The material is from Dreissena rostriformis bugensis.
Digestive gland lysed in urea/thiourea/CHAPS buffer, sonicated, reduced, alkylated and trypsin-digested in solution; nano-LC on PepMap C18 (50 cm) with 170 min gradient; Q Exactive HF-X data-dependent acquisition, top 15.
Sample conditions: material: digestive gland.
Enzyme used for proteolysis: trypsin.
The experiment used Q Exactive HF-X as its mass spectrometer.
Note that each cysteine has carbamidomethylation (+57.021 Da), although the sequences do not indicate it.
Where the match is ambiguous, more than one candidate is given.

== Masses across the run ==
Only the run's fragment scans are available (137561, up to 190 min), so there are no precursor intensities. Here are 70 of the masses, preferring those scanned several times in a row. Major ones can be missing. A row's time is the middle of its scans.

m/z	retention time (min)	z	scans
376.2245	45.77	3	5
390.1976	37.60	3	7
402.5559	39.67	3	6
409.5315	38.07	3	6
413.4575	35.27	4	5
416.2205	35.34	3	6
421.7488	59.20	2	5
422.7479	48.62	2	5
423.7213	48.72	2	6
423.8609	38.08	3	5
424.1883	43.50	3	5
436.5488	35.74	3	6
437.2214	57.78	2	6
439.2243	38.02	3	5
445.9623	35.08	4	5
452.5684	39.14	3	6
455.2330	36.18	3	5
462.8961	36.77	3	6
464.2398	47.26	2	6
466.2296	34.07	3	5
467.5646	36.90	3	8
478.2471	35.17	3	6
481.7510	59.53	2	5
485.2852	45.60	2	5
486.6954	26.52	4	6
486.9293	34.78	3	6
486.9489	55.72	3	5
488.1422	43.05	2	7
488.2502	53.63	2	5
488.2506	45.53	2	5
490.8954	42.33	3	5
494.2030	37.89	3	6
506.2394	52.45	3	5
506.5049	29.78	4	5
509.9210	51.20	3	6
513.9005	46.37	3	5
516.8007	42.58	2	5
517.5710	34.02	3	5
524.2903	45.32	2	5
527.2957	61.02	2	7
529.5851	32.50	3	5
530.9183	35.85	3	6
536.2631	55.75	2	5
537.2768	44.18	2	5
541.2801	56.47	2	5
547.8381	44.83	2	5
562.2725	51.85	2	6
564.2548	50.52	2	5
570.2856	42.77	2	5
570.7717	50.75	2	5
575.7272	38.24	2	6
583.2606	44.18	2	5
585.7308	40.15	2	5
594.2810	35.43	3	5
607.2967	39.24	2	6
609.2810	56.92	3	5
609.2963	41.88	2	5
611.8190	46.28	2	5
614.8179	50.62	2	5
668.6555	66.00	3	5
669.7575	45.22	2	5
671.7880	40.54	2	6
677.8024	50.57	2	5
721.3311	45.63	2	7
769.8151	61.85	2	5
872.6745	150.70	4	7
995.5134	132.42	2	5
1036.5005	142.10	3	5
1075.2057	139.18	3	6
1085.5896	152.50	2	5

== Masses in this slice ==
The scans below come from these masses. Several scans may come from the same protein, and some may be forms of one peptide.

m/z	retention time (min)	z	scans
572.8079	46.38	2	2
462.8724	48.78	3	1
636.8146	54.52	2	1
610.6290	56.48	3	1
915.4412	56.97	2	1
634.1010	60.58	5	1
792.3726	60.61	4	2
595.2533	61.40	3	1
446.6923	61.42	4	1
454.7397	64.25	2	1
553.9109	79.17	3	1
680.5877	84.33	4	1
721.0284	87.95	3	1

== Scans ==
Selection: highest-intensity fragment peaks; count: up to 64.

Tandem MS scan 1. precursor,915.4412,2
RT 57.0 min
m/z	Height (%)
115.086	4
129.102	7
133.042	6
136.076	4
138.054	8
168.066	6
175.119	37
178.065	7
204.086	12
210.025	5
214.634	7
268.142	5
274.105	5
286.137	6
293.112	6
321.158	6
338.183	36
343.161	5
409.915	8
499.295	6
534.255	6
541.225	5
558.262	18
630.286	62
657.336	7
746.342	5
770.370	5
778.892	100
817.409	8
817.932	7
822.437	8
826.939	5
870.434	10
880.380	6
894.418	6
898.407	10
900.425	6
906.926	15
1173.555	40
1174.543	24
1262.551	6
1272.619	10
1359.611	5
Ranked matches:
1) TGDAGRVPVCASCGGPIR	0.90
Source protein: PDZ and LIM domain protein Zasp (DPMN_030916, A0A9D4RGT9, Dreissena polymorpha)
Matched peaks: 133.04 imm. C(cam), 175.12 y1, 274.11 b3, 499.30 y5, 534.26 b11-NH3²⁺, 558.26 b6, 657.34 b7, 770.37 y15-NH3²⁺, 778.89 y15²⁺, 817.41 y8, 906.93 precursor-NH3²⁺, 1173.56 y11, 1272.62 y12

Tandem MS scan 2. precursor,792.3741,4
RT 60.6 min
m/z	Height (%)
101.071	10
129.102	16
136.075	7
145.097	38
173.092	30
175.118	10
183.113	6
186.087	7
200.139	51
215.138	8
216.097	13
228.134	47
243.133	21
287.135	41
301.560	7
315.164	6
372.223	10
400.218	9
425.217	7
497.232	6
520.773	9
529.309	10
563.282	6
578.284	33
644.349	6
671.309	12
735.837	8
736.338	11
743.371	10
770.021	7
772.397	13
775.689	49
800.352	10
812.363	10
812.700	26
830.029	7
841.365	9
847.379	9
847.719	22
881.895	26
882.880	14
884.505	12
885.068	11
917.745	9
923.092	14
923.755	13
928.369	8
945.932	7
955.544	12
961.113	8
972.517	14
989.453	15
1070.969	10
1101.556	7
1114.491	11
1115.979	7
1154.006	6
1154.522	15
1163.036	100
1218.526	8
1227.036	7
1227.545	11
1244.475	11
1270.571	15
Ranked matches:
1) TANINLSQPSYSKYEEADDRGNVSHQSR	0.99
Source protein: PDZ and LIM domain protein Zasp (DPMN_030916, A0A9D4RGT9, Dreissena polymorpha)
Matched peaks: 101.07 imm. Q, 136.08 imm. Y, 145.10 a2, 173.09 b2, 175.12 y1, 186.09 int AN, 200.14 int NI-CO, 216.10 int SQ, 228.13 int NI, 287.14 b3, 315.16 int NLS, 372.22 a4, 400.22 b4, 497.23 b5-NH3, 520.77 y9²⁺, 563.28 int PSYSK, 578.28 y10²⁺, 671.31 y12²⁺, 735.84 y13²⁺, 736.34 y13²⁺ iso1, 775.69 y20³⁺, 800.35 y14²⁺, 847.38 y22³⁺, 847.72 y22³⁺ iso1, 881.90 y15²⁺, 885.07 y23³⁺, 923.09 y24³⁺, 945.93 y16²⁺, 989.45 y17²⁺, 1070.97 y18²⁺, 1114.49 y19²⁺, 1154.01 y20-H2O²⁺, 1154.52 y20-NH3²⁺, 1163.04 y20²⁺, 1218.53 y21-NH3²⁺, 1227.04 y21²⁺, 1227.55 b22²⁺, 1270.57 y11

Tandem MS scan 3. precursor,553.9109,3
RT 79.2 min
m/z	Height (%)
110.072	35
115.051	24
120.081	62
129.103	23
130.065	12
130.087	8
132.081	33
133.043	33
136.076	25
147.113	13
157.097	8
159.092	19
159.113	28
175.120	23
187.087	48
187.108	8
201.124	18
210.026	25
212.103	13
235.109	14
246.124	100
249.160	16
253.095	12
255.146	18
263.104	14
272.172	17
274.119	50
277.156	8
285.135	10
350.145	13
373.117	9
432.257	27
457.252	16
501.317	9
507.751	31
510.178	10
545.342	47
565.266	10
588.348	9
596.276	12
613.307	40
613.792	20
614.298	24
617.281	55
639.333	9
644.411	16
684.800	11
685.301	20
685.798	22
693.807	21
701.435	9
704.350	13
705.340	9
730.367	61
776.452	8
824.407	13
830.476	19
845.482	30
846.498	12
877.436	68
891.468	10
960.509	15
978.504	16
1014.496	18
Ranked matches:
1) SWCPDHFICANPR	0.99
Source protein: PDZ and LIM domain protein Zasp (DPMN_030916, A0A9D4RGT9, Dreissena polymorpha)
Matched peaks: 110.07 imm. H, 120.08 imm. F, 133.04 imm. C(cam), 159.09 imm. W, 175.12 y1, 212.10 int NP, 246.12 a2, 253.10 int DH, 255.15 y2-NH3, 272.17 y2, 274.12 b2, 285.14 int HF, 350.15 int PDH, 373.12 int CPD, 457.25 y4, 507.75 y8²⁺, 510.18 int CPDH, 565.27 y9²⁺, 613.79 y10²⁺, 614.30 y10²⁺ iso1, 617.28 y5, 684.80 y11-H2O²⁺, 693.81 y11²⁺, 730.37 y6, 877.44 y7, 1014.50 y8
Apparently also in the isolation window: LRDNNPNIADLSDQFRPTK, 4+, precursor 554.29. Ions: 147.11 y1, 501.32 y4, 613.31 b5, 824.41 b7, 891.47 y7, 978.50 y8

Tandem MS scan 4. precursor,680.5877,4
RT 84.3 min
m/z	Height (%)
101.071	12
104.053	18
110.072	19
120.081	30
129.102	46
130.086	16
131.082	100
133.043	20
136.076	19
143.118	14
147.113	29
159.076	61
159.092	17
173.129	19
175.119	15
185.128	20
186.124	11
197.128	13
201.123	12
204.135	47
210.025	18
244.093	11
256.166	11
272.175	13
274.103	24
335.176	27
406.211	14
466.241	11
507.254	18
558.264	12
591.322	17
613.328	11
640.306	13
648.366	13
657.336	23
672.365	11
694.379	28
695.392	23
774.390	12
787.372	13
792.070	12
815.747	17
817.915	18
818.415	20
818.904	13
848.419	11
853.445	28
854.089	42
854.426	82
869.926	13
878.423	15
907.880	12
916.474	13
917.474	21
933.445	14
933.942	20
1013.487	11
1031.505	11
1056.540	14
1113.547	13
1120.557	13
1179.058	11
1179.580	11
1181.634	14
Ranked matches:
1) TGDAGRVPVCASCGGPIRGPFVTAMGK via the M+1 peak	0.99
Source protein: PDZ and LIM domain protein Zasp (DPMN_030916, A0A9D4RGT9, Dreissena polymorpha)
Matched peaks: 104.05 imm. M, 120.08 imm. F, 129.10 y1-H2O, 130.09 y1-NH3, 131.08 a2, 133.04 imm. C(cam), 147.11 y1, 159.08 b2, 173.13 int VT-CO, 186.12 y2-H2O, 197.13 int VP, 201.12 int VT, 204.14 y2, 244.09 int GDA, 274.10 b3, 335.18 y3, 406.21 y4, 507.25 y5, 558.26 b6, 640.31 b7-NH3, 657.34 b7, 694.38 y14²⁺, 774.39 y15²⁺, 792.07 y23³⁺, 815.75 y24³⁺, 817.92 y16²⁺, 818.42 y16²⁺ iso1, 853.45 b9, 854.09 y25³⁺, 854.43 y25³⁺ iso1, 933.45 y18²⁺, 933.94 y18²⁺ iso1, 1013.49 b10, 1031.51 y20²⁺

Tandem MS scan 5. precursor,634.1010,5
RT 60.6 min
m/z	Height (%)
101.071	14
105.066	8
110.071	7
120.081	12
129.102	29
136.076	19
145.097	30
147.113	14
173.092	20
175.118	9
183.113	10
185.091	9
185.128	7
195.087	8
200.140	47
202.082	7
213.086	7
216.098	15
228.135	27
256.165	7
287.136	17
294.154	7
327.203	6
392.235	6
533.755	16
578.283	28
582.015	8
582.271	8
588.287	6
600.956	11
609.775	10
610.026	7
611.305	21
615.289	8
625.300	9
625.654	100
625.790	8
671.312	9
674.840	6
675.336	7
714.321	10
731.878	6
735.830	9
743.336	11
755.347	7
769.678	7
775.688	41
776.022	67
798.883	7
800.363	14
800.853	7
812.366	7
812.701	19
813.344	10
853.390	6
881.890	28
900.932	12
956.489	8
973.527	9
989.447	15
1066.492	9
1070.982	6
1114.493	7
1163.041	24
Same neutral mass as scan 2, in a different charge state and at about the same time. The peaks in common include scan 2's y13²⁺, y14²⁺, y15²⁺, y17²⁺, y18²⁺, y19²⁺, y20²⁺ and y20³⁺.
Ranked matches:
1) TANINLSQPSYSKYEEADDRGNVSHQSR	0.90
Source protein: PDZ and LIM domain protein Zasp (DPMN_030916, A0A9D4RGT9, Dreissena polymorpha)
Matched peaks: 101.07 imm. Q, 110.07 imm. H, 136.08 imm. Y, 145.10 a2, 173.09 b2, 175.12 y1, 287.14 b3, 578.28 y10²⁺, 671.31 y12²⁺, 714.32 y18³⁺, 735.83 y13²⁺, 743.34 y19³⁺, 775.69 y20³⁺, 776.02 y20³⁺ iso1, 800.36 y14²⁺, 881.89 y15²⁺, 989.45 y17²⁺, 1070.98 y18²⁺, 1114.49 y19²⁺, 1163.04 y20²⁺

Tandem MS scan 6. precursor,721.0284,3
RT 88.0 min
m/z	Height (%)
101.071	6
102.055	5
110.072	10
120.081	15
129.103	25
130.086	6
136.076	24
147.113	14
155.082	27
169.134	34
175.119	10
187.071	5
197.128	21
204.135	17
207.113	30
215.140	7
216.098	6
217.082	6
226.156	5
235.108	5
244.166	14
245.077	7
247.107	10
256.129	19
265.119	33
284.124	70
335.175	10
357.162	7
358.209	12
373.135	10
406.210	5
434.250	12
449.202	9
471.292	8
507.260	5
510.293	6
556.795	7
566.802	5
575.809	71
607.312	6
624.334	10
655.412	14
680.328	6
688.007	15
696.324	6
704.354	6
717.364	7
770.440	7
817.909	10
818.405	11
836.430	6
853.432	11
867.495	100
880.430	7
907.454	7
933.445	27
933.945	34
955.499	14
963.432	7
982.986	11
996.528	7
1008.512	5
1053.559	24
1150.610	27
Ranked matches:
1) VPVCASCGGPIRGPFVTAMGK	0.99
Source protein: PDZ and LIM domain protein Zasp (DPMN_030916, A0A9D4RGT9, Dreissena polymorpha)
Matched peaks: 120.08 imm. F, 129.10 y1-H2O, 130.09 y1-NH3, 147.11 y1, 169.13 a2, 197.13 b2, 204.14 y2, 335.18 y3, 357.16 int PVC, 406.21 y4, 507.26 y5, 688.01 y20³⁺, 817.91 y16²⁺, 818.41 y16²⁺ iso1, 853.43 y17²⁺, 933.45 y18²⁺, 933.95 y18²⁺ iso1, 982.99 y19²⁺
Apparently also in the isolation window: EYPGEPDALLNPK, 2+, precursor 721.86. Ions: 244.17 y2, 358.21 y3, 471.29 y4, 655.41 y6, 770.44 y7, 867.50 y8, 1053.56 y10, 1150.61 y11

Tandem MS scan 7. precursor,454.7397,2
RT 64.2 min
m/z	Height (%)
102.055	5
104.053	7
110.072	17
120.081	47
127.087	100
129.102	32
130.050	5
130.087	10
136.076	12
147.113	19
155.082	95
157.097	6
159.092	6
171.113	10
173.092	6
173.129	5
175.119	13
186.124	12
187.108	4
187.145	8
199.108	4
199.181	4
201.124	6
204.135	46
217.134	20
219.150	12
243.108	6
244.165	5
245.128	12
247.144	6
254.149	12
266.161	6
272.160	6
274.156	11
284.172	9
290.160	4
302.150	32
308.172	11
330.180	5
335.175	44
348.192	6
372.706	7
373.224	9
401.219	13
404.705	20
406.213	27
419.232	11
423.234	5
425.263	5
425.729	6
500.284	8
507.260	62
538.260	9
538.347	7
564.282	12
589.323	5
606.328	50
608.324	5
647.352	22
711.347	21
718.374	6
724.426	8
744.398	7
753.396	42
Ranked matches:
1) GPFVTAMGK via the M+1 peak	0.99
Source protein: PDZ and LIM domain protein Zasp (DPMN_030916, A0A9D4RGT9, Dreissena polymorpha)
Matched peaks: 104.05 imm. M, 120.08 imm. F, 127.09 a2, 129.10 y1-H2O, 130.09 y1-NH3, 147.11 y1, 155.08 b2, 173.09 int TA, 173.13 int VT-CO, 186.12 y2-H2O, 187.11 y2-NH3, 201.12 int VT, 204.14 y2, 219.15 int FV-CO, 245.13 y5-H2O²⁺, 247.14 int FV, 254.15 int VTA-H2O, 272.16 int VTA, 274.16 a3, 302.15 b3, 330.18 int FVT-H2O, 335.18 y3, 348.19 int FVT, 373.22 a4, 401.22 b4, 406.21 y4, 419.23 int FVTA, 425.73 y8²⁺, 507.26 y5, 606.33 y6, 753.40 y7

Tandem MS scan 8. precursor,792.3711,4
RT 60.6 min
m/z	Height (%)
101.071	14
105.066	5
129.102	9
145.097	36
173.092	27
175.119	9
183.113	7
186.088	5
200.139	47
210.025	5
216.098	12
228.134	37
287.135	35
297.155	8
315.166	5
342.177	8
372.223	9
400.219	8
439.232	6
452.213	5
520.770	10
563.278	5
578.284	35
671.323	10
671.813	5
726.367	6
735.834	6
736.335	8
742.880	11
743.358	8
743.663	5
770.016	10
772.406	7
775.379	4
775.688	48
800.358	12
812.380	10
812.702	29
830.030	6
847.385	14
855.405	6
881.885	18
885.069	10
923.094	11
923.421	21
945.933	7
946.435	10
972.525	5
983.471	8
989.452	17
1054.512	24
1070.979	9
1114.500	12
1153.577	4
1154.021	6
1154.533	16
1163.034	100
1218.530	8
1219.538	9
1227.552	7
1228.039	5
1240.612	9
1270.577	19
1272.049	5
Same precursor as scan 2 and at about the same time. Recurring here: that scan's y17²⁺, y18²⁺, y19²⁺, y20²⁺, y20³⁺, y22³⁺, y23³⁺ and y24³⁺.
Ranked matches:
1) TANINLSQPSYSKYEEADDRGNVSHQSR	0.99
Source protein: PDZ and LIM domain protein Zasp (DPMN_030916, A0A9D4RGT9, Dreissena polymorpha)
Matched peaks: 101.07 imm. Q, 145.10 a2, 173.09 b2, 175.12 y1, 186.09 int AN, 200.14 int NI-CO, 216.10 int SQ, 228.13 int NI, 287.14 b3, 297.16 int NLS-H2O, 315.17 int NLS, 342.18 int NIN, 372.22 a4, 400.22 b4, 520.77 y9²⁺, 563.28 int PSYSK, 578.28 y10²⁺, 671.32 y12²⁺, 735.83 y13²⁺, 736.34 y13²⁺ iso1, 775.38 b14-H2O²⁺, 775.69 y20³⁺, 800.36 y14²⁺, 847.39 y22³⁺, 881.89 y15²⁺, 885.07 y23³⁺, 923.09 y24³⁺, 923.42 y24³⁺ iso1, 945.93 y16²⁺, 946.44 y16²⁺ iso1, 989.45 y17²⁺, 1070.98 y18²⁺, 1114.50 y19²⁺, 1154.02 y20-H2O²⁺, 1163.03 y20²⁺, 1218.53 y21-NH3²⁺, 1227.55 b22²⁺, 1270.58 y11

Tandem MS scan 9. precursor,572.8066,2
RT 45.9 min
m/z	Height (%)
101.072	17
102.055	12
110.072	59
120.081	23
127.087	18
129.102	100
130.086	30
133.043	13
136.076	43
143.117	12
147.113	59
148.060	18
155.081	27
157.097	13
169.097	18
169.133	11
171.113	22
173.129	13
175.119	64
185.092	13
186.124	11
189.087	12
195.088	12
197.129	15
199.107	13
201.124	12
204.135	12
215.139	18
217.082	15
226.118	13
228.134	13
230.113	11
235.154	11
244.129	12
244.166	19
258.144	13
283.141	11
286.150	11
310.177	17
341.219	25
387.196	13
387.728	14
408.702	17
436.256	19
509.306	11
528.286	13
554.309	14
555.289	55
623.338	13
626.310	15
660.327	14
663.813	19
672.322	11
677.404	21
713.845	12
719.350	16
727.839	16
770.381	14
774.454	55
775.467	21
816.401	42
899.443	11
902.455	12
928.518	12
Ranked matches:
1) SEGPPPAPAPPK	0.90
Source protein: PDZ and LIM domain protein Zasp (DPMN_030916, A0A9D4RGT9, Dreissena polymorpha)
Matched peaks: 102.06 imm. E, 129.10 y1-H2O, 130.09 y1-NH3, 147.11 y1, 189.09 a2, 217.08 b2, 244.17 y2, 341.22 y3, 387.73 y8²⁺, 436.26 y9²⁺, 509.31 y5, 677.40 y7, 774.45 y8, 928.52 y10

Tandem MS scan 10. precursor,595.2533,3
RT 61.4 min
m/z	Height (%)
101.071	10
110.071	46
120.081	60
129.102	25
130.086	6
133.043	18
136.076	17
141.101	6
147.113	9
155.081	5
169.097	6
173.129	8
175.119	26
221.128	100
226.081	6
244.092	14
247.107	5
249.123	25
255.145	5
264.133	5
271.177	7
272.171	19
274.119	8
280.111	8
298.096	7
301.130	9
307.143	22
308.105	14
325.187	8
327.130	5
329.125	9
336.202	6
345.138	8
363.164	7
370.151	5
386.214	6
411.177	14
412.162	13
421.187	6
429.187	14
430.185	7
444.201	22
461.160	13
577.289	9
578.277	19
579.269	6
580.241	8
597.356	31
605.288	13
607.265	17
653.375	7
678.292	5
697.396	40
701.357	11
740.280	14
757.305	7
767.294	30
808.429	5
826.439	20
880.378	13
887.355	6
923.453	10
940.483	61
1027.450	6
Ranked matches:
1) QYHPACFLCYHCK	0.99
Source protein: PDZ and LIM domain protein Zasp (DPMN_030916, A0A9D4RGT9, Dreissena polymorpha)
Matched peaks: 101.07 a1, 110.07 imm. H, 120.08 imm. F, 129.10 y1-H2O, 130.09 y1-NH3, 133.04 imm. C(cam), 136.08 imm. Y, 147.11 y1, 264.13 a2, 274.12 b2-H2O, 307.14 y2, 329.13 int PAC, 370.15 b6-H2O²⁺, 411.18 b3-H2O, 412.16 b3-NH3, 421.19 int CFL, 429.19 b3, 444.20 y3, 461.16 int CYH, 579.27 b5-H2O, 607.27 y4, 678.29 y10²⁺, 740.28 b6-NH3, 757.31 b6, 767.29 y5, 880.38 y6, 887.36 b7-NH3, 1027.45 y7

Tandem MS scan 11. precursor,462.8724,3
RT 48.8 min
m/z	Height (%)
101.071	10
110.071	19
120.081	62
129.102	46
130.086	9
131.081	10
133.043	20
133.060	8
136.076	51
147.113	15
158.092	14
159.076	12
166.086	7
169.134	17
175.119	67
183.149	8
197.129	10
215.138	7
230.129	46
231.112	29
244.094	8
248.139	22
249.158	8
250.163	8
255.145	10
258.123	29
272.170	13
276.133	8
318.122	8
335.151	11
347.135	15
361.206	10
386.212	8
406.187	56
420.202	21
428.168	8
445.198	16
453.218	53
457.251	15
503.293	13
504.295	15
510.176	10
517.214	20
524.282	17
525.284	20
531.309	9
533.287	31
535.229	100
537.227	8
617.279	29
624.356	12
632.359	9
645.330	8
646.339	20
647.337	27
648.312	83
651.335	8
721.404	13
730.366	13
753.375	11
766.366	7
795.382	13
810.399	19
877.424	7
Compared with scan 3, this peptide measures about 273.12 Da lighter. Recurring here: scan 3's y1, y2, y4, y5, y6 and y7.
Ranked matches:
1) CPDHFICANPR	0.99
Source protein: PDZ and LIM domain protein Zasp (DPMN_030916, A0A9D4RGT9, Dreissena polymorpha)
Matched peaks: 110.07 imm. H, 120.08 imm. F, 133.04 a1, 158.09 y1-NH3, 175.12 y1, 255.15 y2-NH3, 272.17 y2, 386.21 y3, 457.25 y4, 510.18 b4, 617.28 y5, 730.37 y6, 877.42 y7

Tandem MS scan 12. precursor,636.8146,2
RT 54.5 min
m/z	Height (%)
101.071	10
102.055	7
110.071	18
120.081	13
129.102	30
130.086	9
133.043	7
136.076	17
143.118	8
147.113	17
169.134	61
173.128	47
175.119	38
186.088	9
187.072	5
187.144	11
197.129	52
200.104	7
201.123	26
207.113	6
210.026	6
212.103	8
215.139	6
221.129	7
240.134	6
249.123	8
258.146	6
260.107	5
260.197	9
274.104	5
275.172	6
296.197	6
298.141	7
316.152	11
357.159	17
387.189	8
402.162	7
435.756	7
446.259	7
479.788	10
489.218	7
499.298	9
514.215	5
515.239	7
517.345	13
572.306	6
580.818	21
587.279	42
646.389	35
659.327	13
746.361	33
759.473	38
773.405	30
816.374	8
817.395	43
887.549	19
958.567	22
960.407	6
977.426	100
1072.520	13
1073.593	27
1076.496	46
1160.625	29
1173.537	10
Against scan 1, this peptide measures about 557.25 Da lighter. Shared peaks include scan 1's y1, y5, y8 and y11.
Ranked matches:
1) VPVCASCGGPIR	0.99
Source protein: PDZ and LIM domain protein Zasp (DPMN_030916, A0A9D4RGT9, Dreissena polymorpha)
Matched peaks: 133.04 imm. C(cam), 169.13 a2, 175.12 y1, 197.13 b2, 212.10 int GGP, 260.11 int VC, 296.20 b3, 357.16 int PVC, 489.22 y9²⁺, 499.30 y5, 587.28 y11²⁺, 659.33 y6, 746.36 y7, 817.40 y8, 960.41 y9-NH3, 977.43 y9, 1076.50 y10, 1173.54 y11
Apparently also in the isolation window: ISDAQIETLKR, 2+, precursor 637.36. Ions: 201.12 b2, 316.15 b3, 387.19 b4, 517.35 y4, 646.39 y5, 759.47 y6, 958.57 y8, 1073.59 y9, 1160.63 y10

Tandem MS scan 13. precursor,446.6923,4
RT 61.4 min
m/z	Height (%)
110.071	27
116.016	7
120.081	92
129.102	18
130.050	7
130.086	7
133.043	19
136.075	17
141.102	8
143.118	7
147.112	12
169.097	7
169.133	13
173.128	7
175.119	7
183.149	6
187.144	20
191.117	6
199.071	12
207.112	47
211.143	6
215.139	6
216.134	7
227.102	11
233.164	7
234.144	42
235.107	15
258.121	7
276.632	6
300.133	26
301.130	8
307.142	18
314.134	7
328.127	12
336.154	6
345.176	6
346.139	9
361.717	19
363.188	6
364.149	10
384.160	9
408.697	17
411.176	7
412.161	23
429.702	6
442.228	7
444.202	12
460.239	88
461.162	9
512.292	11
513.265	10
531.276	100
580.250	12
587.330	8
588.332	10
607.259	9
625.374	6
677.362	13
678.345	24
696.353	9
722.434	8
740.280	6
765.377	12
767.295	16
The same neutral mass as scan 10, in a different charge state and at about the same time. The peaks in common include that scan's y1, y2, y3, y4 and y5.
Ranked matches:
1) QYHPACFLCYHCK	0.90
Source protein: PDZ and LIM domain protein Zasp (DPMN_030916, A0A9D4RGT9, Dreissena polymorpha)
Matched peaks: 110.07 imm. H, 120.08 imm. F, 129.10 y1-H2O, 130.09 y1-NH3, 133.04 imm. C(cam), 136.08 imm. Y, 147.11 y1, 307.14 y2, 411.18 b3-H2O, 412.16 b3-NH3, 444.20 y3, 461.16 int CYH, 580.25 b5-NH3, 607.26 y4, 740.28 b6-NH3, 767.30 y5

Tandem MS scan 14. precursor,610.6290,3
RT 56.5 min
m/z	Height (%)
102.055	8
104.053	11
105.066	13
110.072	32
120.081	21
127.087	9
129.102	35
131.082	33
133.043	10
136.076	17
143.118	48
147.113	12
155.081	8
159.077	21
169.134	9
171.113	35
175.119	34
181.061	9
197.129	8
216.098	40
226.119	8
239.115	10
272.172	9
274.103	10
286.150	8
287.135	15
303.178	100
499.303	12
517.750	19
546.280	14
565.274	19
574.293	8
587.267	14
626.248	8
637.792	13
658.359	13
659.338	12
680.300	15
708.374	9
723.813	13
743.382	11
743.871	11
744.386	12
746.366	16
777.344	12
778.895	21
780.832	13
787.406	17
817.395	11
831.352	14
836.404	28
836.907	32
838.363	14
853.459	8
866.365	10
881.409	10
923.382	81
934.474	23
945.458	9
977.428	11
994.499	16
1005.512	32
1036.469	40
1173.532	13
The same neutral mass as scan 1, in a different charge state and at about the same time. The peaks in common include that scan's b3, y1, y5, y8, y11 and y15²⁺.
Ranked matches:
1) TGDAGRVPVCASCGGPIR	0.99
Source protein: PDZ and LIM domain protein Zasp (DPMN_030916, A0A9D4RGT9, Dreissena polymorpha)
Matched peaks: 131.08 a2, 133.04 imm. C(cam), 159.08 b2, 175.12 y1, 274.10 b3, 499.30 y5, 587.27 y11²⁺, 659.34 y6, 743.38 y14²⁺, 746.37 y7, 778.90 y15²⁺, 817.40 y8, 836.40 y16²⁺, 836.91 y16²⁺ iso1, 853.46 b9, 977.43 y9, 1173.53 y11

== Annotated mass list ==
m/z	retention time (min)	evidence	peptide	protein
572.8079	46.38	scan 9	SEGPPPAPAPPK	PDZ and LIM domain protein Zasp (A0A9D4RGT9)
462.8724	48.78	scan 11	CPDHFICANPR	PDZ and LIM domain protein Zasp (A0A9D4RGT9)
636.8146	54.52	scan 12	VPVCASCGGPIR	PDZ and LIM domain protein Zasp (A0A9D4RGT9)
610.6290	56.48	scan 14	TGDAGRVPVCASCGGPIR	PDZ and LIM domain protein Zasp (A0A9D4RGT9)
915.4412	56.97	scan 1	TGDAGRVPVCASCGGPIR	PDZ and LIM domain protein Zasp (A0A9D4RGT9)
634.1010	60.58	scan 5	TANINLSQPSYSKYEEADDRGNVSHQSR	PDZ and LIM domain protein Zasp (A0A9D4RGT9)
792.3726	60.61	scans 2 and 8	TANINLSQPSYSKYEEADDRGNVSHQSR	PDZ and LIM domain protein Zasp (A0A9D4RGT9)
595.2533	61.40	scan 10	QYHPACFLCYHCK	PDZ and LIM domain protein Zasp (A0A9D4RGT9)
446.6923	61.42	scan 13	QYHPACFLCYHCK	PDZ and LIM domain protein Zasp (A0A9D4RGT9)
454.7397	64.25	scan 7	GPFVTAMGK via the M+1 peak	PDZ and LIM domain protein Zasp (A0A9D4RGT9)
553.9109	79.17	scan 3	SWCPDHFICANPR	PDZ and LIM domain protein Zasp (A0A9D4RGT9)
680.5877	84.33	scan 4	TGDAGRVPVCASCGGPIRGPFVTAMGK via the M+1 peak	PDZ and LIM domain protein Zasp (A0A9D4RGT9)
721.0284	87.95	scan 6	VPVCASCGGPIRGPFVTAMGK	PDZ and LIM domain protein Zasp (A0A9D4RGT9)

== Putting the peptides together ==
- Scans 1, 2, 3, 4, 5, 6, 7, 8, 9, 10, 11, 12, 13 and 14: 10 peptides of PDZ and LIM domain protein Zasp (DPMN_030916, A0A9D4RGT9, Dreissena polymorpha). These scans cover residues 152-179, 206-217, 285-324 and 373-385 of its 468 residues.